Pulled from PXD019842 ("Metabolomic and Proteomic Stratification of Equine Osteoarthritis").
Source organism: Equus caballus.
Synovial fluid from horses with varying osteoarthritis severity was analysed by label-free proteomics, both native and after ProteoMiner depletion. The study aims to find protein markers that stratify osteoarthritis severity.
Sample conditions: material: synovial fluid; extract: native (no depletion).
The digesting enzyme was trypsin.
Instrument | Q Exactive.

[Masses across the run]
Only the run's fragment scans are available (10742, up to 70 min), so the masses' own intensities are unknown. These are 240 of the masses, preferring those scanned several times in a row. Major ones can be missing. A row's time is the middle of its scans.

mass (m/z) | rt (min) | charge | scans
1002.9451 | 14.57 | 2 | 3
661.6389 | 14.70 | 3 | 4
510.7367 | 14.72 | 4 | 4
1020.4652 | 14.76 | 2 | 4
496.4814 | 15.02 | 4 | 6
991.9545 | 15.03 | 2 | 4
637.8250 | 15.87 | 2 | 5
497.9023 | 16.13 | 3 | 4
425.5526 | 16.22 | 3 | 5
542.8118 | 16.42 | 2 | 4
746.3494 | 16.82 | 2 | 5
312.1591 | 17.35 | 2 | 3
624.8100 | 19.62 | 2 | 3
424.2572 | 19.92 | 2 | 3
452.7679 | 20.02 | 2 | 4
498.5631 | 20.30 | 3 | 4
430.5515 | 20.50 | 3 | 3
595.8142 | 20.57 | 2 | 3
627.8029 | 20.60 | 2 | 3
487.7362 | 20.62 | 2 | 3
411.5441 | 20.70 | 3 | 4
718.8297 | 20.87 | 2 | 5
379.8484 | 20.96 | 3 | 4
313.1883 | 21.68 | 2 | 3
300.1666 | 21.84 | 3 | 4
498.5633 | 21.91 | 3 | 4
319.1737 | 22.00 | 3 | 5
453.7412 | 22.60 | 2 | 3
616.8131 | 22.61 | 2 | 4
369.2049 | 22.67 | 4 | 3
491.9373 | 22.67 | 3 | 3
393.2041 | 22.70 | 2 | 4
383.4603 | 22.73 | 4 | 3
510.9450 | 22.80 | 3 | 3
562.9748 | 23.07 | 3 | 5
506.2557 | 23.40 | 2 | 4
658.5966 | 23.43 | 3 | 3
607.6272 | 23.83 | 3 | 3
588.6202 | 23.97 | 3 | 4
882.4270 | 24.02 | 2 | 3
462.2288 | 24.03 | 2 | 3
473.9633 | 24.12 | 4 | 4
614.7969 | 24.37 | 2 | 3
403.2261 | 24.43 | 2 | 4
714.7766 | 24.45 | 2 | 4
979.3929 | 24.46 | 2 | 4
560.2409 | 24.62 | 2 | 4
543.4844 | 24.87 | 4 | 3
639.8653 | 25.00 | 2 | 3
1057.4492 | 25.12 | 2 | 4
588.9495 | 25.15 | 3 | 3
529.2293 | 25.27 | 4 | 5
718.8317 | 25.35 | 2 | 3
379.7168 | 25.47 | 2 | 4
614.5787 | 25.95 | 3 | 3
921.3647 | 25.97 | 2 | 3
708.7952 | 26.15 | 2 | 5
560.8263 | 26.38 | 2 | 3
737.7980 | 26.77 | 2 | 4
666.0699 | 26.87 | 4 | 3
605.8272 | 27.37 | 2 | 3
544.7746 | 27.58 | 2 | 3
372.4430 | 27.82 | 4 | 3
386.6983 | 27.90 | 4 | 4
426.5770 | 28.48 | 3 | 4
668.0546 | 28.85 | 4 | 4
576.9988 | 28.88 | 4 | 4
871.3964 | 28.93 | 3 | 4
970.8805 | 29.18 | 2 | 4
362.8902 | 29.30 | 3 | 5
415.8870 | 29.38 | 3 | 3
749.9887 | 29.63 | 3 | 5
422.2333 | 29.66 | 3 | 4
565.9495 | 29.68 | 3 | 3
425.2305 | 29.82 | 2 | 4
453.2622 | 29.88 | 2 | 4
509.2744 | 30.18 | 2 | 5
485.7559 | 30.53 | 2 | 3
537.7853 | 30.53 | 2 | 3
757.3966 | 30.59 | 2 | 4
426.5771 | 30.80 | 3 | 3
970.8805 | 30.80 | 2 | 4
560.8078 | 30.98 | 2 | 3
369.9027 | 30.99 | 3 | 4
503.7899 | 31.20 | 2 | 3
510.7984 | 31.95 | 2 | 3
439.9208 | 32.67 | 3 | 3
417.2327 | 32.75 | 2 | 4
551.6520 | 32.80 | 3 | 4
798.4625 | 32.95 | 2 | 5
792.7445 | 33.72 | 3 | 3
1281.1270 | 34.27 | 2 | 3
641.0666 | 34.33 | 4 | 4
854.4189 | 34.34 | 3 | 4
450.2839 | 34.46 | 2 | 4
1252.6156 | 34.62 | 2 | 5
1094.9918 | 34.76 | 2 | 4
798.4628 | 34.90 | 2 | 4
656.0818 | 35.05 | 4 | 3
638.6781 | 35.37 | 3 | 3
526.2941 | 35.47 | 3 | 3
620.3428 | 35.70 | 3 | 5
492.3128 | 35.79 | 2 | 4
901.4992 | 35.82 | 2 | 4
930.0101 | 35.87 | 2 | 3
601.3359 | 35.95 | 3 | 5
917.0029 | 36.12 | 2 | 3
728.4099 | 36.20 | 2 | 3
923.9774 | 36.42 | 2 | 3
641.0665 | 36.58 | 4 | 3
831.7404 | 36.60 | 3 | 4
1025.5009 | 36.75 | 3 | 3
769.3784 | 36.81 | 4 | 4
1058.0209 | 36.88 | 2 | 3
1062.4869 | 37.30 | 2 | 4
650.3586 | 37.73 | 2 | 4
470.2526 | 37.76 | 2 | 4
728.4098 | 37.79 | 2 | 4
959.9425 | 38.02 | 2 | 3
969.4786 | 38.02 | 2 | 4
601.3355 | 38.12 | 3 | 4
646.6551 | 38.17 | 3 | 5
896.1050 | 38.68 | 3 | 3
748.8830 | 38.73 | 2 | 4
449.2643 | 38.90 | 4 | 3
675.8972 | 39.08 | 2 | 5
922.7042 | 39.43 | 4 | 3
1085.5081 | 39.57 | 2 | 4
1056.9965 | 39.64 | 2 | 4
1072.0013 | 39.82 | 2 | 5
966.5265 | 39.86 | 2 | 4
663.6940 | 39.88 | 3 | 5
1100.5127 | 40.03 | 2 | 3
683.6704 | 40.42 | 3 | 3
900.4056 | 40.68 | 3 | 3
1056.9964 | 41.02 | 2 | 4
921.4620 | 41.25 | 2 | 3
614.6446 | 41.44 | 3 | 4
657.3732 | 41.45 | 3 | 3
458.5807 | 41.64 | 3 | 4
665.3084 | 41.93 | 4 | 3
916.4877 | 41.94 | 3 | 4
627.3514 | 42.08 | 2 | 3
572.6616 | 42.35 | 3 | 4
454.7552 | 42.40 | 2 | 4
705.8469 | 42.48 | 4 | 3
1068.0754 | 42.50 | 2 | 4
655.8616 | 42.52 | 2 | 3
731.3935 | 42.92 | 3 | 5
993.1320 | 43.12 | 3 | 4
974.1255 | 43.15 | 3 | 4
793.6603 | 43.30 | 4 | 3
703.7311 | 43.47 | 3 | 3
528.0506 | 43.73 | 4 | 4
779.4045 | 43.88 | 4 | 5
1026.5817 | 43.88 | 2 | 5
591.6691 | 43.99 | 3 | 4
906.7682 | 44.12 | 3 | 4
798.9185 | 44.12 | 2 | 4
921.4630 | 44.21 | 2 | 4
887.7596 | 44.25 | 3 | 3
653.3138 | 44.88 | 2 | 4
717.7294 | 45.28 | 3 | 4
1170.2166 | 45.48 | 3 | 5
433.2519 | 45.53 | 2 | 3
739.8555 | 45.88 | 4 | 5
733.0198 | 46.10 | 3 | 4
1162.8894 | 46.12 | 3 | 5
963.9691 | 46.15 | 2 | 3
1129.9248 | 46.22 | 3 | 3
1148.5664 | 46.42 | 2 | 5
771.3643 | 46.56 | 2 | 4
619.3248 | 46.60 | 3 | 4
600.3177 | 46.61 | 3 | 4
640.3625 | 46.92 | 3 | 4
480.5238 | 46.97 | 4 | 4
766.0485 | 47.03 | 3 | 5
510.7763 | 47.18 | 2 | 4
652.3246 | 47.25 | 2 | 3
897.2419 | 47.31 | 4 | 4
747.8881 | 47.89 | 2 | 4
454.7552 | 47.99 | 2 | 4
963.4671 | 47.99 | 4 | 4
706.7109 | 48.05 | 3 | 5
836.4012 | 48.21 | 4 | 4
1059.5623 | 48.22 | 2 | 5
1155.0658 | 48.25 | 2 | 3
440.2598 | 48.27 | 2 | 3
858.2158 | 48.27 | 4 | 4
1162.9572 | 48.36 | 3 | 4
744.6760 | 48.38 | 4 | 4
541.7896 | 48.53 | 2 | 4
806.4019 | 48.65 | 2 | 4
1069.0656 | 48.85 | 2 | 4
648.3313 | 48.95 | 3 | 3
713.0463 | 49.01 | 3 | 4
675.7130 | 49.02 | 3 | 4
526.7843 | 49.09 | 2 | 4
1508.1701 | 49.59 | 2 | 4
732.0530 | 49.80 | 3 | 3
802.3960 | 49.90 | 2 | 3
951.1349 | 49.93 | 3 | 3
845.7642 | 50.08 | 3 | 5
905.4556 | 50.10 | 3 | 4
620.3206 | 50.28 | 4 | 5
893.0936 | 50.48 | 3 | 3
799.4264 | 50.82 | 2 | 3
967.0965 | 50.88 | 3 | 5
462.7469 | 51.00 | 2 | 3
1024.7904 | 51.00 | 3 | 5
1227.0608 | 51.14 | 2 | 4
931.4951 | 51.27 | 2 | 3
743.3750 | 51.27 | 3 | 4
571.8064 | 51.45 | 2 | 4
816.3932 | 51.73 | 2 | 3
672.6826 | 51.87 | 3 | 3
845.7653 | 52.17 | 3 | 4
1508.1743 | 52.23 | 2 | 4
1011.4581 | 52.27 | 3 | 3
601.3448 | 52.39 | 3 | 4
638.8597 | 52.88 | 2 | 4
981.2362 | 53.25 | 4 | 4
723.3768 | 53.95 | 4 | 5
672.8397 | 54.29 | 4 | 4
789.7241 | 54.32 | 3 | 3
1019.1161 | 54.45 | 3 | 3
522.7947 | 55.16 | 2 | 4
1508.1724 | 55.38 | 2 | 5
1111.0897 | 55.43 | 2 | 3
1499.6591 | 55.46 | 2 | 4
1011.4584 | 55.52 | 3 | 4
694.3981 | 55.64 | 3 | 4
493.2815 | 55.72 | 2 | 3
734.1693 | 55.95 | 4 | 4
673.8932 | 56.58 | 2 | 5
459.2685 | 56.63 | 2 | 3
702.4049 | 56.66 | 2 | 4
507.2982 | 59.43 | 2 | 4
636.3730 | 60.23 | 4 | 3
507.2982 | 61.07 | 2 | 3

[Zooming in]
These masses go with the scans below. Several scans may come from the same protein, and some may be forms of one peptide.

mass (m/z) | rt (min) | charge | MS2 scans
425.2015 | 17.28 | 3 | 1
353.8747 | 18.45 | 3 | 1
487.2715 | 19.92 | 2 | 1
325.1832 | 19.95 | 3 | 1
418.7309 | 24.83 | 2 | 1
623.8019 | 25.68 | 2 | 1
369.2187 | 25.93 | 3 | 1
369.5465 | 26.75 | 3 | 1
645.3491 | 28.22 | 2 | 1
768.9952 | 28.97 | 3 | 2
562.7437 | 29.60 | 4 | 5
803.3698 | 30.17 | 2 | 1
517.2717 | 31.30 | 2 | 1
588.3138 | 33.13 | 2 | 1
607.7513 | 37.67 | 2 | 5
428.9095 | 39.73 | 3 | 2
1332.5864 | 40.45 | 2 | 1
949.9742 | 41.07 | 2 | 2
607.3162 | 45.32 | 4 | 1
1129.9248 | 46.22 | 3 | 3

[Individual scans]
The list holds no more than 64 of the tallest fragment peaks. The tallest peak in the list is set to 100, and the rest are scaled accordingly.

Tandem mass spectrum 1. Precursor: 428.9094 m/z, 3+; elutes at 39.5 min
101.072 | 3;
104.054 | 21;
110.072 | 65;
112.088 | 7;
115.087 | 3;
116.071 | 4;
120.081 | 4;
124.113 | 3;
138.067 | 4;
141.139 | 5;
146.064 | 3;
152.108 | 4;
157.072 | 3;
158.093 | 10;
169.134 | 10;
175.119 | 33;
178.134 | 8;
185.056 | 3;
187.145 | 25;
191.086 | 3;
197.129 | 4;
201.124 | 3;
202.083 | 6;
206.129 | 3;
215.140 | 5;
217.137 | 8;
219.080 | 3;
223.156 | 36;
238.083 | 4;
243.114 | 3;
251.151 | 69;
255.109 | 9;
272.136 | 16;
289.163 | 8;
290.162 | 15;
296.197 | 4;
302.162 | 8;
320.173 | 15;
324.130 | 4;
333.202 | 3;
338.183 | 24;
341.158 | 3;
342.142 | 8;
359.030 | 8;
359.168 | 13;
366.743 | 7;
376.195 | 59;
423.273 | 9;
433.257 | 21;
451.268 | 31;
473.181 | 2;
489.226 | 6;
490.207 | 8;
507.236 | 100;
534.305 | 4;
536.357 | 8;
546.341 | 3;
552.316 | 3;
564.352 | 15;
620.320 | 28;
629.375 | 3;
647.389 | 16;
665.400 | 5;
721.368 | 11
Candidates, best first:
1. HLSLLTIMSNR, very strong, 99%
Protein: Vitamin D-binding protein (GC, F6T0P6)
Fragment annotation: [(175.119, "y1 +R"), (289.163, "y2 +N"), (376.195, "y3 +S"), (507.236, "y4 +M"), (620.320, "y5 +I"), (721.368, "y6 +T"), (251.151, "b2 +HL"), (338.183, "b3 +S"), (451.268, "b4 +L"), (564.352, "b5 +L"), (665.400, "b6 +T"), (333.202, "b6++"), (158.093, "y1-NH3"), (272.136, "y2-NH3"), (359.168, "y3-NH3"), (489.226, "y4-H2O"), (490.207, "y4-NH3"), (320.173, "b3-H2O"), (433.257, "b4-H2O"), (546.341, "b5-H2O"), (647.389, "b6-H2O"), (223.156, "a2"), (423.273, "a4"), (536.357, "a5"), (187.145, "int(LT-CO)"), (191.086, "int(MS-CO)"), (197.129, "int(LT-H2O)"), (201.124, "int(LS)"), (202.083, "int(SN)"), (215.140, "int(LT)"), (219.080, "int(MS)"), (104.054, "Imm-M"), (110.072, "Imm-H"), (112.088, "Imm-R-NH3")]

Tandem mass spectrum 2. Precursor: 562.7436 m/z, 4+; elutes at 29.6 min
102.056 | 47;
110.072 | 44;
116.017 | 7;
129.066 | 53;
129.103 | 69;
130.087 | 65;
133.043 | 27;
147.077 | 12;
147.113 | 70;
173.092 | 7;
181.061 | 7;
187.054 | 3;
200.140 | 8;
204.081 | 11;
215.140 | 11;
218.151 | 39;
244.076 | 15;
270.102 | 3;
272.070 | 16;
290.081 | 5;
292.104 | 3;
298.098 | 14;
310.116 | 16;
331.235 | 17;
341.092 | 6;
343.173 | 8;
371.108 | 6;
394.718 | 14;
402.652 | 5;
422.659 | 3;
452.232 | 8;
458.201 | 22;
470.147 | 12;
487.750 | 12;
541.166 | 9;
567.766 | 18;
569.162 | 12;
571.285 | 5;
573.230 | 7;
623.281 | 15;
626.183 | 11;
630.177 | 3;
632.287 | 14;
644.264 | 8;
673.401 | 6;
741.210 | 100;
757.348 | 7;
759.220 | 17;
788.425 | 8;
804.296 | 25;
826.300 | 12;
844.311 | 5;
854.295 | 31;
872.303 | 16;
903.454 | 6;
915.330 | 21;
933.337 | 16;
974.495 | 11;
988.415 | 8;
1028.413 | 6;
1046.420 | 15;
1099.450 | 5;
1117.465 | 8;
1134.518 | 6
Candidates, best first:
1. EC[Carbamidomethyl]C[Carbamidomethyl]HGDLLEC[Carbamidomethyl]ADDRADLAK, very strong, 99%
Protein: Albumin (ALB, P35747)
Fragment annotation: [(147.113, "y1 +K"), (218.151, "y2 +A"), (331.235, "y3 +L"), (673.401, "y6 +RAD"), (788.425, "y7 +D"), (394.718, "y7++"), (903.454, "y8 +D"), (452.232, "y8++"), (974.495, "y9 +A"), (487.750, "y9++"), (1134.518, "y10 +C[Carbamidomethyl]"), (567.766, "y10++"), (632.287, "y11++ +E"), (290.081, "b2 +EC[Carbamidomethyl]"), (759.220, "b6"), (872.303, "b7 +L"), (129.103, "y1-H2O"), (130.087, "y1-NH3"), (200.140, "y2-H2O"), (623.281, "y11-H2O++"), (272.070, "b2-H2O"), (569.162, "b4-H2O"), (626.183, "b5-H2O"), (741.210, "b6-H2O"), (371.108, "b6-H2O++"), (854.295, "b7-H2O"), (102.056, "a1"), (844.311, "a7"), (270.102, "int(C[Carbamidomethyl]H-CO)"), (298.098, "int(C[Carbamidomethyl]H)"), (310.116, "int(HGD)"), (343.173, "int(DRA)"), (458.201, "int(ADDR)"), (470.147, "int(C[Carbamidomethyl]HGD)"), (110.072, "Imm-H"), (133.043, "Imm-C(cam)")]

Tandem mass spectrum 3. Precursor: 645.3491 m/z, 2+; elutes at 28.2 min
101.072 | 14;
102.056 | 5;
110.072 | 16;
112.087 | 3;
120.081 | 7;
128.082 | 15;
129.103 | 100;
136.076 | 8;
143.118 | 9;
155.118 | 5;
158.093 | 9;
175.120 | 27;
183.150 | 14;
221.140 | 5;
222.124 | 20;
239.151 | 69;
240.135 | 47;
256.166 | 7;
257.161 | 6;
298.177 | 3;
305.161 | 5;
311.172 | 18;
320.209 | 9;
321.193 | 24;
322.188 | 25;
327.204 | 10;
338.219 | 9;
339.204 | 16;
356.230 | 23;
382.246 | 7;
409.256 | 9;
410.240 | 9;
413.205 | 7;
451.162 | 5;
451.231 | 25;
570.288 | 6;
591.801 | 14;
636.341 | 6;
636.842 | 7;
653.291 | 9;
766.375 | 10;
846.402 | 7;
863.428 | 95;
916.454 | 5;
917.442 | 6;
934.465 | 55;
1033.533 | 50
Candidates, best first:
1. QKVAPLSDEFR, very strong, 99%
Protein: Apolipoprotein A-I (APOA1, A0A3Q2KK07)
Fragment annotation: [(175.120, "y1 +R"), (322.188, "y2 +F"), (451.231, "y3 +E"), (653.291, "y5 +SD"), (766.375, "y6 +L"), (863.428, "y7 +P"), (934.465, "y8 +A"), (1033.533, "y9 +V"), (257.161, "b2 +QK"), (356.230, "b3 +V"), (158.093, "y1-NH3"), (305.161, "y2-NH3"), (846.402, "y7-NH3"), (916.454, "y8-H2O"), (917.442, "y8-NH3"), (239.151, "b2-H2O"), (240.135, "b2-NH3"), (338.219, "b3-H2O"), (339.204, "b3-NH3"), (409.256, "b4-H2O"), (410.240, "b4-NH3"), (101.072, "a1"), (636.341, "p-H2O++"), (298.177, "int(PLS)"), (413.205, "int(PLSD)"), (102.056, "Imm-E"), (112.087, "Imm-R-NH3"), (120.081, "Imm-F"), (636.842, "p-H2O++ M+1")]

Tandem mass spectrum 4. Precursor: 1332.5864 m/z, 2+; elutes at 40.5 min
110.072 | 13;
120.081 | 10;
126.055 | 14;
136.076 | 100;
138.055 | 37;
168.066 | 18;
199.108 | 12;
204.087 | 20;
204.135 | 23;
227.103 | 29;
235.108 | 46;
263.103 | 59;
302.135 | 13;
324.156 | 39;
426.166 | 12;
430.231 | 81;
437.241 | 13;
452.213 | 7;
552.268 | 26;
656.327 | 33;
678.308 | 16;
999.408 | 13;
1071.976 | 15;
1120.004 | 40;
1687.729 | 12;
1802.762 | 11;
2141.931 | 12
Candidates, best first:
1. DFYPPEIDVEWQSNEHPEPEGK with a sodium ion in place of a proton (+21.982 Da) (unlocalised), weak, 40%
Protein: Immunoglobulin heavy constant mu (IGHM, H9GZQ9), if the peptide is right
Fragment annotation: [(204.135, "y2 +GK"), (430.231, "y4 +PE"), (656.327, "y6 +PE"), (1687.729, "y14"), (1802.762, "y15 +D"), (2141.931, "y18 +PEI"), (1120.004, "y19++ +P"), (263.103, "b2 +DF"), (426.166, "b3 +Y"), (235.108, "a2"), (199.108, "int(PE-CO)"), (227.103, "int(PE)"), (324.156, "int(PPE)"), (437.241, "int(PPEI)"), (552.268, "int(PPEID)"), (110.072, "Imm-H"), (120.081, "Imm-F"), (136.076, "Imm-Y")]

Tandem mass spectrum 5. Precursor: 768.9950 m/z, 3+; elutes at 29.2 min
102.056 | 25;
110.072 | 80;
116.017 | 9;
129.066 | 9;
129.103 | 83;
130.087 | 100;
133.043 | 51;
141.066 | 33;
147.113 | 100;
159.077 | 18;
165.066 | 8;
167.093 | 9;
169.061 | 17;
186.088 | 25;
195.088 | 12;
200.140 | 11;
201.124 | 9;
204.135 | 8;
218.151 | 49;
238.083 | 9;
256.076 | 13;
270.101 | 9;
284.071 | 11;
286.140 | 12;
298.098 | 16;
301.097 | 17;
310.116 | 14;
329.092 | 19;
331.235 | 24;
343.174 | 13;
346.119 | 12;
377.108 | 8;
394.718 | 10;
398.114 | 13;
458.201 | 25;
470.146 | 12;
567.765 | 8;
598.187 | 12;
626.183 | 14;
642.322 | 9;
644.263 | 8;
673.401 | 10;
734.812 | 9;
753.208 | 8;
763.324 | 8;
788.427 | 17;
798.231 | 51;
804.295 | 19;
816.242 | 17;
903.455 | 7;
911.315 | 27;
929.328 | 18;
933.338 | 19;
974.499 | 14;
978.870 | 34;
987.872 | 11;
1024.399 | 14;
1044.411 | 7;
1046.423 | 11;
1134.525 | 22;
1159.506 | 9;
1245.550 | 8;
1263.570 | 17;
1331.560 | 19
Relative to scan 2, the neutral mass is about 57.02 Da heavier. The peaks in common include that scan's y3, y6, y7, y7++, y8, y9, y10 and y10++. Moved by the same mass: scan 2's b6 to 816.242, b7 to 929.328.
Candidates, best first:
1. [Carbamidomethyl]-EC[Carbamidomethyl]C[Carbamidomethyl]HGDLLEC[Carbamidomethyl]ADDRADLAK, weak, 60%
2. E[Carbamidomethyl]C[Carbamidomethyl]C[Carbamidomethyl]HGDLLEC[Carbamidomethyl]ADDRADLAK, very weak, 10%
Protein: Albumin (ALB, P35747), if the peptide is right
Fragment annotation (top candidate): [(147.113, "y1 +K"), (218.151, "y2 +A"), (331.235, "y3 +L"), (673.401, "y6 +RAD"), (788.427, "y7 +D"), (394.718, "y7++"), (903.455, "y8 +D"), (974.499, "y9 +A"), (1134.525, "y10 +C[Carbamidomethyl]"), (567.765, "y10++"), (1263.570, "y11 +E"), (816.242, "b6"), (929.328, "b7 +L"), (987.872, "b16++"), (1044.411, "b17++ +L"), (129.103, "y1-H2O"), (130.087, "y1-NH3"), (200.140, "y2-H2O"), (201.124, "y2-NH3"), (1245.550, "y11-H2O"), (329.092, "b2-H2O"), (626.183, "b4-H2O"), (798.231, "b6-H2O"), (911.315, "b7-H2O"), (1024.399, "b8-H2O"), (978.870, "b16-H2O++"), (159.077, "a1"), (763.324, "p-NH3+++"), (167.093, "int(HG-CO)"), (195.088, "int(HG)"), (270.101, "int(C[Carbamidomethyl]H-CO)"), (286.140, "int(GDL)"), (298.098, "int(C[Carbamidomethyl]H)"), (310.116, "int(HGD)"), (343.174, "int(DRA)"), (458.201, "int(ADDR)"), (470.146, "int(C[Carbamidomethyl]HGD)"), (102.056, "Imm-E"), (110.072, "Imm-H"), (133.043, "Imm-C(cam)")]

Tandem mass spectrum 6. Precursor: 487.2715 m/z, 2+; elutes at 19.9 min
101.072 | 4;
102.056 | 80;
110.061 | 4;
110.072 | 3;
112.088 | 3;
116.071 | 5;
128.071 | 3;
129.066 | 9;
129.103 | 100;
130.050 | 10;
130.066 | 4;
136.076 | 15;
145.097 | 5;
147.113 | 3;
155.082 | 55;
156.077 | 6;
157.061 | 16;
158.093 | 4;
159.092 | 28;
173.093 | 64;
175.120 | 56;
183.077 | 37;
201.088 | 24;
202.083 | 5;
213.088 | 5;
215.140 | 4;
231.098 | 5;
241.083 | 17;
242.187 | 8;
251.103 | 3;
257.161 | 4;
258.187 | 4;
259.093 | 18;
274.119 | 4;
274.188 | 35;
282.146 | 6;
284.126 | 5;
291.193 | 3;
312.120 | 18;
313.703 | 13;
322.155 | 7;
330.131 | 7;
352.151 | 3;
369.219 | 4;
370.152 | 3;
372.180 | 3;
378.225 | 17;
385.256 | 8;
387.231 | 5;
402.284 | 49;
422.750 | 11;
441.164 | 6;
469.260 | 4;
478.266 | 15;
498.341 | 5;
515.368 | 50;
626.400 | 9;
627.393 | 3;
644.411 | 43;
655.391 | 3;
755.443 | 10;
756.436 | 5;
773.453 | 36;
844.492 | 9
Candidates, best first:
1. EAEELKVR, very strong, 99%
Protein: Complement C3 (C3, A0A9L0RG95)
Fragment annotation: [(175.120, "y1 +R"), (274.188, "y2 +V"), (402.284, "y3 +K"), (515.368, "y4 +L"), (258.187, "y4++"), (644.411, "y5 +E"), (773.453, "y6 +E"), (387.231, "y6++"), (844.492, "y7 +A"), (422.750, "y7++"), (201.088, "b2 +EA"), (330.131, "b3 +E"), (158.093, "y1-NH3"), (257.161, "y2-NH3"), (385.256, "y3-NH3"), (498.341, "y4-NH3"), (626.400, "y5-H2O"), (313.703, "y5-H2O++"), (755.443, "y6-H2O"), (378.225, "y6-H2O++"), (183.077, "b2-H2O"), (312.120, "b3-H2O"), (441.164, "b4-H2O"), (102.056, "a1"), (173.093, "a2"), (478.266, "p-H2O++"), (231.098, "int(EE-CO)"), (241.083, "int(EE-H2O)"), (242.187, "int(LK)"), (259.093, "int(EE)"), (372.180, "int(EEL)"), (112.088, "Imm-R-NH3")]

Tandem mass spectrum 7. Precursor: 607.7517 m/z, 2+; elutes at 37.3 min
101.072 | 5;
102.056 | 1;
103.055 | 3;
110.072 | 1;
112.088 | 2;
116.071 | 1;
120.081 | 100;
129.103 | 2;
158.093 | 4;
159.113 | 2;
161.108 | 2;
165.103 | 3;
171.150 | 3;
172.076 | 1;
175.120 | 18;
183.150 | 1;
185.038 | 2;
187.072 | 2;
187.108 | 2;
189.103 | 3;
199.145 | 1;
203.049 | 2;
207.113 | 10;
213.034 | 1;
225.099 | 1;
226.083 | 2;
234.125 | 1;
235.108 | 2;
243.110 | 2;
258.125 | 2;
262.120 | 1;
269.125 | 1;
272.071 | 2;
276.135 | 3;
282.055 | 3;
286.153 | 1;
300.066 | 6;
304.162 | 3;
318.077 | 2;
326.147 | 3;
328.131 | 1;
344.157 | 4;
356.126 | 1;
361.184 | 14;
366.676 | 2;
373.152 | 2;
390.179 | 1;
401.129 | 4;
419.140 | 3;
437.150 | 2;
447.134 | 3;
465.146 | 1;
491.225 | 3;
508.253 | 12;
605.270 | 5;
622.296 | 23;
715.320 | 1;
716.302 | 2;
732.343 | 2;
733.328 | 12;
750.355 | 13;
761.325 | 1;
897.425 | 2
Candidates, best first:
1. C[Pyro-carbamidomethyl]SSFQNFGER, moderate, 75%
Protein: Albumin (ALB, P35747), if the peptide is right
Fragment annotation: [(175.120, "y1 +R"), (304.162, "y2 +E"), (361.184, "y3 +G"), (508.253, "y4 +F"), (622.296, "y5 +N"), (750.355, "y6 +Q"), (897.425, "y7 +F"), (318.077, "b3 +C[Pyro-carbamidomethyl]SS"), (465.146, "b4 +F"), (158.093, "y1-NH3"), (286.153, "y2-H2O"), (344.157, "y3-NH3"), (491.225, "y4-NH3"), (605.270, "y5-NH3"), (732.343, "y6-H2O"), (733.328, "y6-NH3"), (366.676, "y6-H2O++"), (213.034, "b2-H2O"), (300.066, "b3-H2O"), (447.134, "b4-H2O"), (203.049, "a2"), (437.150, "a4"), (187.072, "int(GE)"), (207.113, "int(SF-CO)"), (234.125, "int(NF-CO)"), (235.108, "int(SF)"), (243.110, "int(QN)"), (262.120, "int(NF)"), (276.135, "int(FQ)"), (390.179, "int(FQN)"), (101.072, "Imm-Q"), (102.056, "Imm-E"), (112.088, "Imm-R-NH3"), (120.081, "Imm-F")]

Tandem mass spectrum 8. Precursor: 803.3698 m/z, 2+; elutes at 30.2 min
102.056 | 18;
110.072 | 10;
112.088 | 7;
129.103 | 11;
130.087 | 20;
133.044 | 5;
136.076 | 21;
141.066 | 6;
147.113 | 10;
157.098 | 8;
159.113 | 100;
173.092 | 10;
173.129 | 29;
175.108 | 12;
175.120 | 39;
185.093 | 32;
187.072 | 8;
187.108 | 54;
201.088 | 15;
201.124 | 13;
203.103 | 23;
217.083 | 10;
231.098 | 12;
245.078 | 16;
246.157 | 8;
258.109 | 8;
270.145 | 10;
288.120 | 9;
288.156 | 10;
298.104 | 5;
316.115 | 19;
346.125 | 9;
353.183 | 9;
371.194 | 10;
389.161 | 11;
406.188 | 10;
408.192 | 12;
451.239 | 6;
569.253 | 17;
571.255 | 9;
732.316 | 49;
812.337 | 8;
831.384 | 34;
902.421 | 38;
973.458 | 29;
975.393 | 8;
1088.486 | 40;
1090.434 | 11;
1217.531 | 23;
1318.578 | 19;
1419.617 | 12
Candidates, best first:
1. SVTTEDAAVYYC[Carbamidomethyl]AR, very strong, 99%
Protein: Ig-like domain-containing protein (A0A5F5PHD0)
Fragment annotation: [(175.120, "y1 +R"), (246.157, "y2 +A"), (406.188, "y3 +C[Carbamidomethyl]"), (569.253, "y4 +Y"), (732.316, "y5 +Y"), (831.384, "y6 +V"), (902.421, "y7 +A"), (973.458, "y8 +A"), (1088.486, "y9 +D"), (1217.531, "y10 +E"), (1318.578, "y11 +T"), (1419.617, "y12 +T"), (187.108, "b2 +SV"), (288.156, "b3 +T"), (389.161, "y3-NH3"), (270.145, "b3-H2O"), (371.194, "b4-H2O"), (159.113, "a2"), (173.129, "int(VT-CO)"), (175.108, "int(TT-CO)"), (185.093, "int(TT-H2O)"), (187.072, "int(DA)"), (201.124, "int(VT)"), (203.103, "int(TT)"), (217.083, "int(ED-CO)"), (231.098, "int(TE)"), (245.078, "int(ED)"), (258.109, "int(DAA)"), (298.104, "int(EDA-H2O)"), (316.115, "int(EDA)"), (346.125, "int(TED)"), (102.056, "Imm-E"), (112.088, "Imm-R-NH3"), (133.044, "Imm-C(cam)"), (136.076, "Imm-Y")]

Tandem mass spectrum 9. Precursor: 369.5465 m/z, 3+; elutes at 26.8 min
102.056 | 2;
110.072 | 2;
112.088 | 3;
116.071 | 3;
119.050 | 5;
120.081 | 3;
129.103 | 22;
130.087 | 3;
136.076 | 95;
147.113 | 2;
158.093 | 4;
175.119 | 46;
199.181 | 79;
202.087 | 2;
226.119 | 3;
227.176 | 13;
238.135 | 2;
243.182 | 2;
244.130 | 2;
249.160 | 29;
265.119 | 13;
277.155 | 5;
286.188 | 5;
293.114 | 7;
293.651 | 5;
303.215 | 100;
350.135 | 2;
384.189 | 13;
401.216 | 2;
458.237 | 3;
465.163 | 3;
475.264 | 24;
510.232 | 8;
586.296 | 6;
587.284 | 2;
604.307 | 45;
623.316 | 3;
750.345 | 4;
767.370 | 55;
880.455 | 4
Candidates, best first:
1. LLIYEGN[Deamidated]KR, very strong, 99%
Protein: Immmunoglobulin lambda light chain variable region (IGL, A0A0A1E6I5)
Fragment annotation: [(175.119, "y1 +R"), (303.215, "y2 +K"), (475.264, "y4 +GN[Deamidated]"), (238.135, "y4++"), (604.307, "y5 +E"), (767.370, "y6 +Y"), (384.189, "y6++"), (880.455, "y7 +I"), (227.176, "b2 +LL"), (158.093, "y1-NH3"), (286.188, "y2-NH3"), (401.216, "y3-NH3"), (458.237, "y4-NH3"), (586.296, "y5-H2O"), (587.284, "y5-NH3"), (293.651, "y5-H2O++"), (750.345, "y6-NH3"), (199.181, "a2"), (244.130, "int(N[Deamidated]K)"), (249.160, "int(IY-CO)"), (265.119, "int(YE-CO)"), (277.155, "int(IY)"), (293.114, "int(YE)"), (350.135, "int(YEG)"), (465.163, "int(YEGN[Deamidated])"), (102.056, "Imm-E"), (112.088, "Imm-R-NH3"), (136.076, "Imm-Y")]

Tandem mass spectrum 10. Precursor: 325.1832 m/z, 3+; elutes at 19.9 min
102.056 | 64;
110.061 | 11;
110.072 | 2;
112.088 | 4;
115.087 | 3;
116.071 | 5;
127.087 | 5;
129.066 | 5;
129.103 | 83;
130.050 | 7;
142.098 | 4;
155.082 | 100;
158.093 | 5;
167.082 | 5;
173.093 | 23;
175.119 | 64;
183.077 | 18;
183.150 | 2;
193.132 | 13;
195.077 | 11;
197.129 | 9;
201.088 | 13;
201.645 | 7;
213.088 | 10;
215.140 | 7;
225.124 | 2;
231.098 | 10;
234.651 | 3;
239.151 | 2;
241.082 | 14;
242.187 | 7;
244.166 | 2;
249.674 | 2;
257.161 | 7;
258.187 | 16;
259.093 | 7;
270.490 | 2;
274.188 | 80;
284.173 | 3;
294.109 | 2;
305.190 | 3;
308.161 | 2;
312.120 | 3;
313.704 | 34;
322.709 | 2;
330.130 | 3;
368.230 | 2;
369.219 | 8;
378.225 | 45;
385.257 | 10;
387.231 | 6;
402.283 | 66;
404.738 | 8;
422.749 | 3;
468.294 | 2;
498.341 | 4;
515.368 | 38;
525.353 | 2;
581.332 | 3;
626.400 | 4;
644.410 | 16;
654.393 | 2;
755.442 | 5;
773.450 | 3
Same neutral mass as scan 6, in a different charge state and at about the same time. Recurring here: that scan's y2, y3, y4, y4++, y5, y6, y6++ and y7++.
Candidates, best first:
1. EAEELKVR, very strong, 99%
Protein: Complement C3 (C3, A0A9L0RG95)
Fragment annotation: [(175.119, "y1 +R"), (274.188, "y2 +V"), (402.283, "y3 +K"), (201.645, "y3++"), (515.368, "y4 +L"), (258.187, "y4++"), (644.410, "y5 +E"), (322.709, "y5++"), (773.450, "y6 +E"), (387.231, "y6++"), (422.749, "y7++ +A"), (201.088, "b2 +EA"), (330.130, "b3 +E"), (158.093, "y1-NH3"), (257.161, "y2-NH3"), (385.257, "y3-NH3"), (193.132, "y3-NH3++"), (498.341, "y4-NH3"), (249.674, "y4-NH3++"), (626.400, "y5-H2O"), (313.704, "y5-H2O++"), (755.442, "y6-H2O"), (378.225, "y6-H2O++"), (183.077, "b2-H2O"), (312.120, "b3-H2O"), (102.056, "a1"), (173.093, "a2"), (231.098, "int(EE-CO)"), (241.082, "int(EE-H2O)"), (242.187, "int(LK)"), (259.093, "int(EE)"), (112.088, "Imm-R-NH3")]

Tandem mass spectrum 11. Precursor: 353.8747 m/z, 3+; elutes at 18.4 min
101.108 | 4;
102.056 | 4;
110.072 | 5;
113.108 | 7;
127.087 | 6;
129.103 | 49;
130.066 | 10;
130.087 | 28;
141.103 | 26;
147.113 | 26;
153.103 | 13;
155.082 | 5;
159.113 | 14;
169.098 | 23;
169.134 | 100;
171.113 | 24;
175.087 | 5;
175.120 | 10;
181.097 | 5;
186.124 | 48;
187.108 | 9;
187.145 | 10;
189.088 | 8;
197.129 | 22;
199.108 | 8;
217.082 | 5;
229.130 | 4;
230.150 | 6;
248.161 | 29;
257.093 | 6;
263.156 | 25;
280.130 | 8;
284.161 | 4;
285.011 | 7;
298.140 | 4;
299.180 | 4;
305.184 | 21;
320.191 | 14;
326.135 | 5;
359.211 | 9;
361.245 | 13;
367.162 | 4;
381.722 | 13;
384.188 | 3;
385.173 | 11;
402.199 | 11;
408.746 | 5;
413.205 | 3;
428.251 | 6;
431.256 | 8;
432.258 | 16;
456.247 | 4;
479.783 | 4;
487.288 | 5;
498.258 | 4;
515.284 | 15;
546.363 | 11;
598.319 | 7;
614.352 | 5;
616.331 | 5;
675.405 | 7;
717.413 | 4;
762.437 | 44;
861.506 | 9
Candidates, best first:
1. TPVSEK[Carbamidomethyl]ITK, strong, 85%
Protein: Albumin (ALB, P35747)
Fragment annotation: [(147.113, "y1 +K"), (248.161, "y2 +T"), (361.245, "y3 +I"), (546.363, "y4 +K[Carbamidomethyl]"), (675.405, "y5 +E"), (762.437, "y6 +S"), (381.722, "y6++"), (861.506, "y7 +V"), (431.256, "y7++"), (479.783, "y8++ +P"), (320.191, "y8+++"), (199.108, "b2 +TP"), (129.103, "y1-H2O"), (130.087, "y1-NH3"), (230.150, "y2-H2O"), (181.097, "b2-H2O"), (171.113, "a2"), (284.161, "int(PVS)"), (384.188, "int(SEK[Carbamidomethyl]-H2O)"), (402.199, "int(SEK[Carbamidomethyl])"), (413.205, "int(PVSE)"), (428.251, "int(EK[Carbamidomethyl]I)"), (515.284, "int(SEK[Carbamidomethyl]I)"), (598.319, "int(PVSEK[Carbamidomethyl])"), (101.108, "Imm-K"), (102.056, "Imm-E")]

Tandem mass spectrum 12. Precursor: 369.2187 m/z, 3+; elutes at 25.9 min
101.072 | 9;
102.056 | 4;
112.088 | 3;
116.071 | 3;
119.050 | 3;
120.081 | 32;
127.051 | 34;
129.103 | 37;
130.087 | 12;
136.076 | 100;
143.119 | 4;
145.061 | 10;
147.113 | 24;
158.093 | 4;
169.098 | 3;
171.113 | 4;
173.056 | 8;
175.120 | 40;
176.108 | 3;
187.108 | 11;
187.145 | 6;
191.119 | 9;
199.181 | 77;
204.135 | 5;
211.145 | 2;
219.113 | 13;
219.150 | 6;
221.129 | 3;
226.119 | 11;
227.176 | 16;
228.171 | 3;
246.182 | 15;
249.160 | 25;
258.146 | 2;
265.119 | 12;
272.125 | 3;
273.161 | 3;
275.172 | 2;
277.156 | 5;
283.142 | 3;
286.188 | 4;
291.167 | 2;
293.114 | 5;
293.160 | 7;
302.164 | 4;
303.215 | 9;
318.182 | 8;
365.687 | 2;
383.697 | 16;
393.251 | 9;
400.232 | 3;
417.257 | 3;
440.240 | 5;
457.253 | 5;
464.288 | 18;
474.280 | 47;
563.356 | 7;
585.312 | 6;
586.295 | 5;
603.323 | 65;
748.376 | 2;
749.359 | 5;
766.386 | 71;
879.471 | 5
Against scan 9, this peptide measures about 0.98 Da lighter. Shared peaks include that scan's b2, y1 and y2. Moved by the same mass, divided by the ion's charge: that scan's y4 to 474.280, y5 to 603.323, y6 to 766.386, y6++ to 383.697, y7 to 879.471.
Candidates, best first:
1. LLIYEGNKR, very strong, 99%
Protein: Immmunoglobulin lambda light chain variable region (IGL, A0A0A1E6I5)
Fragment annotation: [(175.120, "y1 +R"), (303.215, "y2 +K"), (417.257, "y3 +N"), (474.280, "y4 +G"), (603.323, "y5 +E"), (302.164, "y5++"), (766.386, "y6 +Y"), (383.697, "y6++"), (879.471, "y7 +I"), (440.240, "y7++"), (227.176, "b2 +LL"), (158.093, "y1-NH3"), (286.188, "y2-NH3"), (400.232, "y3-NH3"), (457.253, "y4-NH3"), (585.312, "y5-H2O"), (586.295, "y5-NH3"), (293.160, "y5-H2O++"), (748.376, "y6-H2O"), (749.359, "y6-NH3"), (199.181, "a2"), (249.160, "int(IY-CO)"), (265.119, "int(YE-CO)"), (277.156, "int(IY)"), (293.114, "int(YE)"), (102.056, "Imm-E"), (112.088, "Imm-R-NH3"), (136.076, "Imm-Y")]
Further peaks fit a co-eluting peptide: GDVAFVK/2 at m/z 368.21, with y1 147.113, b2 173.056, y2 246.182, b3 272.125, y3 393.251, y4 464.288, y5 563.356

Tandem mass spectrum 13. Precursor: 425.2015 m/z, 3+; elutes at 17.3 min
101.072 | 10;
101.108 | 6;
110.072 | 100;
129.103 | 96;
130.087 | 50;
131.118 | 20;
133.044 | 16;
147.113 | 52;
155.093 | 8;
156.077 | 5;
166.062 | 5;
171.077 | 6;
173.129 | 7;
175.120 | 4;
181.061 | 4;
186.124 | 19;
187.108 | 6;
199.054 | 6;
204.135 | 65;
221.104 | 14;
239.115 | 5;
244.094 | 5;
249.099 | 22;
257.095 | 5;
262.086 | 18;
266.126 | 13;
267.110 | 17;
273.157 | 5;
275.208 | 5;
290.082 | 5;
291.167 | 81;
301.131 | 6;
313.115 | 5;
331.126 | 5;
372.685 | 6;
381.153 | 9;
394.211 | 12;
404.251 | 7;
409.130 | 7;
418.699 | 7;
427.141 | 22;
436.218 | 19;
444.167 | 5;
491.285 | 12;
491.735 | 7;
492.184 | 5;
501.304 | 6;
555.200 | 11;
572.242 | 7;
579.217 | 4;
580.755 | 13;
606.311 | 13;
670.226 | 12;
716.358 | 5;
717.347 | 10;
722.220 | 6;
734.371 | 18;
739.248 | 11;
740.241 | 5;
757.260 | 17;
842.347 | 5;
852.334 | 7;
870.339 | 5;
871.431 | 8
Candidates, best first:
1. IC[Carbamidomethyl]EHQDSISGK, very strong, 99%
Protein: Albumin (ALB, P35747)
Fragment annotation: [(147.113, "y1 +K"), (204.135, "y2 +G"), (291.167, "y3 +S"), (404.251, "y4 +I"), (491.285, "y5 +S"), (606.311, "y6 +D"), (734.371, "y7 +Q"), (871.431, "y8 +H"), (436.218, "y8++"), (580.755, "y10++ +C[Carbamidomethyl]E"), (870.339, "b7"), (129.103, "y1-H2O"), (130.087, "y1-NH3"), (186.124, "y2-H2O"), (187.108, "y2-NH3"), (273.157, "y3-H2O"), (716.358, "y7-H2O"), (717.347, "y7-NH3"), (491.735, "y9-H2O++"), (572.242, "y10-NH3++"), (852.334, "b7-H2O"), (842.347, "a7"), (239.115, "int(EH-CO)"), (244.094, "int(QD)"), (249.099, "int(EH-H2O)"), (262.086, "int(C[Carbamidomethyl]E-CO)"), (266.126, "int(HQ)"), (267.110, "int(EH)"), (290.082, "int(C[Carbamidomethyl]E)"), (313.115, "int(QDS-H2O)"), (331.126, "int(QDS)"), (381.153, "int(HQD)"), (409.130, "int(C[Carbamidomethyl]EH-H2O)"), (427.141, "int(C[Carbamidomethyl]EH)"), (555.200, "int(C[Carbamidomethyl]EHQ)"), (101.072, "Imm-Q"), (101.108, "Imm-K"), (110.072, "Imm-H"), (133.044, "Imm-C(cam)")]

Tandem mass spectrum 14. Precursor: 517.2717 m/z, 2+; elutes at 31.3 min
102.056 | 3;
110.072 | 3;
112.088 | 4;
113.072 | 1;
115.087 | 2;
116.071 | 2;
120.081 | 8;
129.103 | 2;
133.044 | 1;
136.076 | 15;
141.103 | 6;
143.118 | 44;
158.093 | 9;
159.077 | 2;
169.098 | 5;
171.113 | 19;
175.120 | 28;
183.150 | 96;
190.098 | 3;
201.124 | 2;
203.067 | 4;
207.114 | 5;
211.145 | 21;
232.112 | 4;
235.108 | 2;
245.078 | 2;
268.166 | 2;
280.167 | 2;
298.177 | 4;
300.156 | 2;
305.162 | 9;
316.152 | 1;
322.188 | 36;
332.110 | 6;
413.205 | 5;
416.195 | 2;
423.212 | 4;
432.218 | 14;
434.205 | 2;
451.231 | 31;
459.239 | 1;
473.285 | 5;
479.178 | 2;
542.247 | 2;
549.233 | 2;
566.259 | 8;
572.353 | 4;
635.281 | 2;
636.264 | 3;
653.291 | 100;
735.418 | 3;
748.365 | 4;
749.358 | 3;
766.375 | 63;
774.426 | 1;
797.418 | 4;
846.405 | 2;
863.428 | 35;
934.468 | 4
Relative to scan 3, the neutral mass is about 256.15 Da lighter. Shared peaks include that scan's y1, y2, y3, y5, y6, y7 and y8.
Candidates, best first:
1. VAPLSDEFR, very strong, 99%
Protein: Apolipoprotein A-I (APOA1, A0A3Q2KK07)
Fragment annotation: [(175.120, "y1 +R"), (322.188, "y2 +F"), (451.231, "y3 +E"), (566.259, "y4 +D"), (653.291, "y5 +S"), (766.375, "y6 +L"), (863.428, "y7 +P"), (432.218, "y7++"), (934.468, "y8 +A"), (171.113, "b2 +VA"), (268.166, "b3 +P"), (158.093, "y1-NH3"), (305.162, "y2-NH3"), (434.205, "y3-NH3"), (549.233, "y4-NH3"), (635.281, "y5-H2O"), (636.264, "y5-NH3"), (748.365, "y6-H2O"), (846.405, "y7-NH3"), (423.212, "y7-H2O++"), (143.118, "a2"), (141.103, "int(AP-CO)"), (169.098, "int(AP)"), (183.150, "int(PL-CO)"), (201.124, "int(LS)"), (203.067, "int(SD)"), (211.145, "int(PL)"), (245.078, "int(DE)"), (280.167, "int(PLS-H2O)"), (298.177, "int(PLS)"), (316.152, "int(LSD)"), (332.110, "int(SDE)"), (413.205, "int(PLSD)"), (479.178, "int(SDEF)"), (542.247, "int(PLSDE)"), (102.056, "Imm-E"), (112.088, "Imm-R-NH3"), (120.081, "Imm-F")]

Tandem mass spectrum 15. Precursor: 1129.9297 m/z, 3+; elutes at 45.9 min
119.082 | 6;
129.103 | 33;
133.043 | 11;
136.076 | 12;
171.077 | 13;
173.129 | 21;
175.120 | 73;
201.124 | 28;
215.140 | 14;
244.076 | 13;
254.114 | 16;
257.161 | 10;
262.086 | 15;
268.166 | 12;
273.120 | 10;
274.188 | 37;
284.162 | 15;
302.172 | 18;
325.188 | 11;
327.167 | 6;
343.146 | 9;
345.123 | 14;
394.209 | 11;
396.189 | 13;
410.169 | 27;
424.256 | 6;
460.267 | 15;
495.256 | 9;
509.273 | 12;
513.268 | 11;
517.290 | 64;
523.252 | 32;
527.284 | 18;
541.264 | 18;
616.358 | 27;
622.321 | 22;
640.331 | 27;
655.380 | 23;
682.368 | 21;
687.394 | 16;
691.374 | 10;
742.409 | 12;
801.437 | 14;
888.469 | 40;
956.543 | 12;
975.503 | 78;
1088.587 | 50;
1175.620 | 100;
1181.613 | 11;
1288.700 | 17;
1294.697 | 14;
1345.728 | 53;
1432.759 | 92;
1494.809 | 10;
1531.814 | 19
Candidates, best first:
1. ESGPGLVKPSQTLSLTC[Carbamidomethyl]TVSGLSLSSNAVGWVR, very strong, 99%
Protein: a variant or close relative of Immunoglobulin heavy constant mu (IGHM, H9GZQ9)
Fragment annotation: [(175.120, "y1 +R"), (274.188, "y2 +V"), (460.267, "y3 +W"), (517.290, "y4 +G"), (616.358, "y5 +V"), (687.394, "y6 +A"), (801.437, "y7 +N"), (888.469, "y8 +S"), (975.503, "y9 +S"), (1088.587, "y10 +L"), (1175.620, "y11 +S"), (1288.700, "y12 +L"), (1345.728, "y13 +G"), (1432.759, "y14 +S"), (1531.814, "y15 +V"), (541.264, "b6"), (640.331, "b7 +V"), (1181.613, "b12"), (1294.697, "b13 +L"), (691.374, "b14++ +S"), (1494.809, "b15 +L"), (257.161, "y2-NH3"), (410.169, "b5-H2O"), (523.252, "b6-H2O"), (622.321, "b7-H2O"), (682.368, "b14-H2O++"), (513.268, "a6"), (173.129, "int(LS-CO)"), (201.124, "int(LS)"), (215.140, "int(TL)"), (244.076, "int(TC[Carbamidomethyl]-H2O)"), (262.086, "int(TC[Carbamidomethyl])"), (268.166, "int(PGL)"), (273.120, "int(SNA)"), (284.162, "int(TLS-H2O)"), (302.172, "int(TLS)"), (325.188, "int(GPGL)"), (527.284, "int(PSQTL)"), (133.043, "Imm-C(cam)")]

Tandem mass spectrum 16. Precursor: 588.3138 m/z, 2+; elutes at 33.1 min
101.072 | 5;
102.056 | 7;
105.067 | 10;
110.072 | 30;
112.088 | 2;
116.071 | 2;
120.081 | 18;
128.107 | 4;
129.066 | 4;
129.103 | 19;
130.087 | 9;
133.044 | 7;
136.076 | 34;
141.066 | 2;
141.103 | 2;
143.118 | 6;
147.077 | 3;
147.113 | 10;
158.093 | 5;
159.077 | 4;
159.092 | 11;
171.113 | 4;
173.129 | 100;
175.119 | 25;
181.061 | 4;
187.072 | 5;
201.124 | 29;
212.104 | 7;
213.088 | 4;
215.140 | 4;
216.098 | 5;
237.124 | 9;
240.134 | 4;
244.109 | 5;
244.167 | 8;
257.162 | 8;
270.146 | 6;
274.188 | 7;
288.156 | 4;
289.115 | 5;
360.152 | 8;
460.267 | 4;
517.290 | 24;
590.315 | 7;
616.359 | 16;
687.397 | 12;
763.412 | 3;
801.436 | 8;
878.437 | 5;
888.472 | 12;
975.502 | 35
Compared with scan 15, the neutral mass is about 2212.15 Da lighter. Recurring here: scan 15's y2, y3, y4, y5, y6, y7, y8 and y9.
Candidates, best first:
1. SLSSNAVGWVR, very strong, 99%
Protein: a variant or close relative of Immunoglobulin heavy constant mu (IGHM, H9GZQ9)
Fragment annotation: [(175.119, "y1 +R"), (274.188, "y2 +V"), (460.267, "y3 +W"), (517.290, "y4 +G"), (616.359, "y5 +V"), (687.397, "y6 +A"), (801.436, "y7 +N"), (888.472, "y8 +S"), (975.502, "y9 +S"), (201.124, "b2 +SL"), (288.156, "b3 +S"), (158.093, "y1-NH3"), (257.162, "y2-NH3"), (270.146, "b3-H2O"), (173.129, "a2"), (143.118, "int(AV-CO)"), (171.113, "int(AV)"), (244.109, "int(GW)"), (289.115, "int(SSN)"), (360.152, "int(SSNA)"), (112.088, "Imm-R-NH3"), (159.092, "Imm-W")]

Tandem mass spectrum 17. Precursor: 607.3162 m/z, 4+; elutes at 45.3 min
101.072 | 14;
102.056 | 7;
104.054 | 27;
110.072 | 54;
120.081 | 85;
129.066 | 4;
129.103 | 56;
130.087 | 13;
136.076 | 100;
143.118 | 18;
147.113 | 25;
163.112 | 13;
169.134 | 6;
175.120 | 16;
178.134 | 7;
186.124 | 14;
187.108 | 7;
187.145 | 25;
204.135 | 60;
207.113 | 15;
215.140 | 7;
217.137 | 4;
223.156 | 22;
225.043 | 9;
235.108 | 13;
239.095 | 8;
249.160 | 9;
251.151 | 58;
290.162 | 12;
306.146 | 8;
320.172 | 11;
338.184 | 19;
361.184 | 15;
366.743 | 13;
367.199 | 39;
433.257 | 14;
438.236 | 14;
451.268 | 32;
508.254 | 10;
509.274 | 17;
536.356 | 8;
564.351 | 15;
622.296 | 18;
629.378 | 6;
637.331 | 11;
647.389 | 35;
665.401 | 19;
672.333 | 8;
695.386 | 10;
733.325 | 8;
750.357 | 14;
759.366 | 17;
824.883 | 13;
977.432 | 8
Against scan 1, the neutral mass is about 1141.53 Da heavier. Recurring here: scan 1's b2, b3, b4, b5 and b6.
Candidates, best first:
1. HLSLLTIMSNRLC[Carbamidomethyl]SQYAAYGK, very strong, 99%
Protein: Vitamin D-binding protein (GC, F6T0P6)
Fragment annotation: [(147.113, "y1 +K"), (204.135, "y2 +G"), (367.199, "y3 +Y"), (438.236, "y4 +A"), (509.274, "y5 +A"), (672.333, "y6 +Y"), (759.366, "y13++"), (824.883, "y14++ +M"), (251.151, "b2 +HL"), (338.184, "b3 +S"), (451.268, "b4 +L"), (564.351, "b5 +L"), (665.401, "b6 +T"), (129.103, "y1-H2O"), (130.087, "y1-NH3"), (186.124, "y2-H2O"), (187.108, "y2-NH3"), (750.357, "y13-H2O++"), (320.172, "b3-H2O"), (433.257, "b4-H2O"), (647.389, "b6-H2O"), (223.156, "a2"), (536.356, "a5"), (187.145, "int(LT-CO)"), (207.113, "int(YA-CO)"), (215.140, "int(LT)"), (235.108, "int(YA)"), (306.146, "int(YAA)"), (101.072, "Imm-Q"), (104.054, "Imm-M"), (110.072, "Imm-H"), (136.076, "Imm-Y")]

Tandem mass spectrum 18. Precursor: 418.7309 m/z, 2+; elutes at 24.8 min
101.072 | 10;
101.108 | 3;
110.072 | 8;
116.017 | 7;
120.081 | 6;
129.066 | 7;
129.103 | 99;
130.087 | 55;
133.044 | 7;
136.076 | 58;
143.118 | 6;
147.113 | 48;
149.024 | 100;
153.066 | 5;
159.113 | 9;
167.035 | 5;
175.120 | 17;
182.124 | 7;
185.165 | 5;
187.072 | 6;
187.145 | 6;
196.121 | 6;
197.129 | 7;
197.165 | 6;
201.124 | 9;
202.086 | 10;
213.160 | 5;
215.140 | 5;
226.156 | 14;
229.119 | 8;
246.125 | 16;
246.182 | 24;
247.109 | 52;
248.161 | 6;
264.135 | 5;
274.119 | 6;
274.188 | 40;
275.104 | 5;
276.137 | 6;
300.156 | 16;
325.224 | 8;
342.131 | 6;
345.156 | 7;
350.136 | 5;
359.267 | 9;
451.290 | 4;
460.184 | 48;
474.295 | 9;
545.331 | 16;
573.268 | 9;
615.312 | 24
Candidates, best first:
1. QYADIVK, very strong, 98%
Protein: Monocyte differentiation antigen CD14 (CD14, Q9TTT3)
Fragment annotation: [(147.113, "y1 +K"), (246.182, "y2 +V"), (359.267, "y3 +I"), (474.295, "y4 +D"), (545.331, "y5 +A"), (129.103, "y1-H2O"), (130.087, "y1-NH3"), (274.119, "b2-H2O"), (275.104, "b2-NH3"), (345.156, "b3-H2O"), (460.184, "b4-H2O"), (573.268, "b5-H2O"), (101.072, "a1"), (264.135, "a2"), (300.156, "int(ADI)"), (350.136, "int(YAD)"), (101.108, "Imm-K"), (136.076, "Imm-Y")]

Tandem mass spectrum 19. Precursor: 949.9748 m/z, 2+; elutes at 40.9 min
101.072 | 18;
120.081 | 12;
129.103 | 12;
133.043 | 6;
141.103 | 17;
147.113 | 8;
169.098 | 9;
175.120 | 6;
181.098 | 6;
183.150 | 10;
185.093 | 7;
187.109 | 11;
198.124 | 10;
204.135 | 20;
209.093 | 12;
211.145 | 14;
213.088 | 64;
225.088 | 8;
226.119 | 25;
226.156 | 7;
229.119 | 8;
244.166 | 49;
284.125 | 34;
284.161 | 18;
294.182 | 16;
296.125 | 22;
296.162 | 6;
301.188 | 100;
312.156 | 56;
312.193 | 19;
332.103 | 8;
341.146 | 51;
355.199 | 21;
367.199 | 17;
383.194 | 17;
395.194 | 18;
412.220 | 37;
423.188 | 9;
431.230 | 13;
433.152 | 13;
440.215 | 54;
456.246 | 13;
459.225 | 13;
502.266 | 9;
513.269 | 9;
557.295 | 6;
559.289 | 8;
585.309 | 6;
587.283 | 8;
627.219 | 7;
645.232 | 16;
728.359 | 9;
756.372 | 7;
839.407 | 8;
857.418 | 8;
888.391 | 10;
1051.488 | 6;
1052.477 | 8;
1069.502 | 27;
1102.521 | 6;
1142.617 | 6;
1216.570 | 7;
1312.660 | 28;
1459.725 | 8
Candidates, best first:
1. [Carbamidomethyl]-APDVFPLTIC[Carbamidomethyl]GNTPDPK, moderate, 70%
Protein: Immunoglobulin heavy constant mu (IGHM, H9GZQ9), if the peptide is right
Fragment annotation: [(147.113, "y1 +K"), (244.166, "y2 +P"), (456.246, "y4 +PD"), (557.295, "y5 +T"), (728.359, "y7 +GN"), (888.391, "y8 +C[Carbamidomethyl]"), (1102.521, "y10 +TI"), (1312.660, "y12 +PL"), (1459.725, "y13 +F"), (226.119, "b2 +[Carbamidomethyl]-AP"), (341.146, "b3 +D"), (440.215, "b4 +V"), (587.283, "b5 +F"), (129.103, "y1-H2O"), (226.156, "y2-H2O"), (101.072, "a1"), (198.124, "a2"), (412.220, "a4"), (559.289, "a5"), (294.182, "int(PLT-H2O)"), (312.156, "int(PDV)"), (312.193, "int(PLT)"), (332.103, "int(C[Carbamidomethyl]GN)"), (433.152, "int(C[Carbamidomethyl]GNT)"), (459.225, "int(PDVF)"), (585.309, "int(PLTIC[Carbamidomethyl])"), (120.081, "Imm-F"), (133.043, "Imm-C(cam)")]

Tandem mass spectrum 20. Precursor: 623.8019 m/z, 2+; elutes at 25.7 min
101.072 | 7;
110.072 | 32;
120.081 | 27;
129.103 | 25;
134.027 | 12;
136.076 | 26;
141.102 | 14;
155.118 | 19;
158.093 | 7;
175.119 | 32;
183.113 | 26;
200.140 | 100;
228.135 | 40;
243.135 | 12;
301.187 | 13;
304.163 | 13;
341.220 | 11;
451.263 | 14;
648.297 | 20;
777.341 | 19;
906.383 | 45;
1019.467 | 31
Candidates, best first:
1. NLIEQ[Deamidated]TNEER, strong, 95%
Protein: Clusterin (CLU, Q29482)
Fragment annotation: [(175.119, "y1 +R"), (304.163, "y2 +E"), (648.297, "y5 +TNE"), (777.341, "y6 +Q[Deamidated]"), (906.383, "y7 +E"), (1019.467, "y8 +I"), (228.135, "b2 +NL"), (341.220, "b3 +I"), (158.093, "y1-NH3"), (200.140, "a2"), (243.135, "int(IE)")]

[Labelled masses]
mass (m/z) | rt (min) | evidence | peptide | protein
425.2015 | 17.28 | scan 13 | IC[Carbamidomethyl]EHQDSISGK | ALB
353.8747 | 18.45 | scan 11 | TPVSEK[Carbamidomethyl]ITK | ALB
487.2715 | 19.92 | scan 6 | EAEELKVR | Complement C3 (A0A9L0RG95)
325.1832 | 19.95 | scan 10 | EAEELKVR | Complement C3 (A0A9L0RG95)
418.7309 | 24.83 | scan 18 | QYADIVK | CD14
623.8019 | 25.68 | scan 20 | NLIEQ[Deamidated]TNEER | CLU
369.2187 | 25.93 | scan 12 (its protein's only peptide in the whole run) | LLIYEGNKR | IGL (rests on one peptide)
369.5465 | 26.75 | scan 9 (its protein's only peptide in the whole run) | LLIYEGN[Deamidated]KR | IGL (rests on one peptide)
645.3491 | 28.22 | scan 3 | QKVAPLSDEFR | APOA1
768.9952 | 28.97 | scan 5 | [Carbamidomethyl]-EC[Carbamidomethyl]C[Carbamidomethyl]HGDLLEC[Carbamidomethyl]ADDRADLAK (uncertain) | ALB, if the peptide is right
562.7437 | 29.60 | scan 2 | EC[Carbamidomethyl]C[Carbamidomethyl]HGDLLEC[Carbamidomethyl]ADDRADLAK | ALB
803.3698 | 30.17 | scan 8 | SVTTEDAAVYYC[Carbamidomethyl]AR | Ig-like domain-containing protein (A0A5F5PHD0)
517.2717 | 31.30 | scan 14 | VAPLSDEFR | APOA1
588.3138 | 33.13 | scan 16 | SLSSNAVGWVR | a variant or close relative of IGHM
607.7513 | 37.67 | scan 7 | C[Pyro-carbamidomethyl]SSFQNFGER (uncertain) | ALB, if the peptide is right
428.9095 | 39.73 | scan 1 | HLSLLTIMSNR | Vitamin D-binding protein (F6T0P6)
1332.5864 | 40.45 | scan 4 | DFYPPEIDVEWQSNEHPEPEGK with a sodium ion in place of a proton (+21.982 Da) (unlocalised) (only a guess) | IGHM, if the peptide is right
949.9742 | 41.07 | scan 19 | [Carbamidomethyl]-APDVFPLTIC[Carbamidomethyl]GNTPDPK (uncertain) | IGHM, if the peptide is right
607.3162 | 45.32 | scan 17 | HLSLLTIMSNRLC[Carbamidomethyl]SQYAAYGK | Vitamin D-binding protein (F6T0P6)
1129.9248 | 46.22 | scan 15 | ESGPGLVKPSQTLSLTC[Carbamidomethyl]TVSGLSLSSNAVGWVR | a variant or close relative of IGHM

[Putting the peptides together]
- Scans 1 and 17: 2 peptides of Vitamin D-binding protein (GC, F6T0P6). These scans cover residues 222-242 of its 488 residues.
- Scans 2, 11 and 13: 3 peptides of Albumin (ALB, P35747). These scans cover residues 267-285, 287-297 and 490-498 of its 607 residues. Scans 5 and 7 may belong here too.
- Scans 3 and 14: 2 peptides of Apolipoprotein A-I (APOA1, A0A3Q2KK07). These scans cover residues 118-128 of its 244 residues.
- Scans 15 and 16: 2 peptides of Immunoglobulin heavy constant mu (IGHM, H9GZQ9) or of its close relatives. Scans 4 and 19 may belong here too.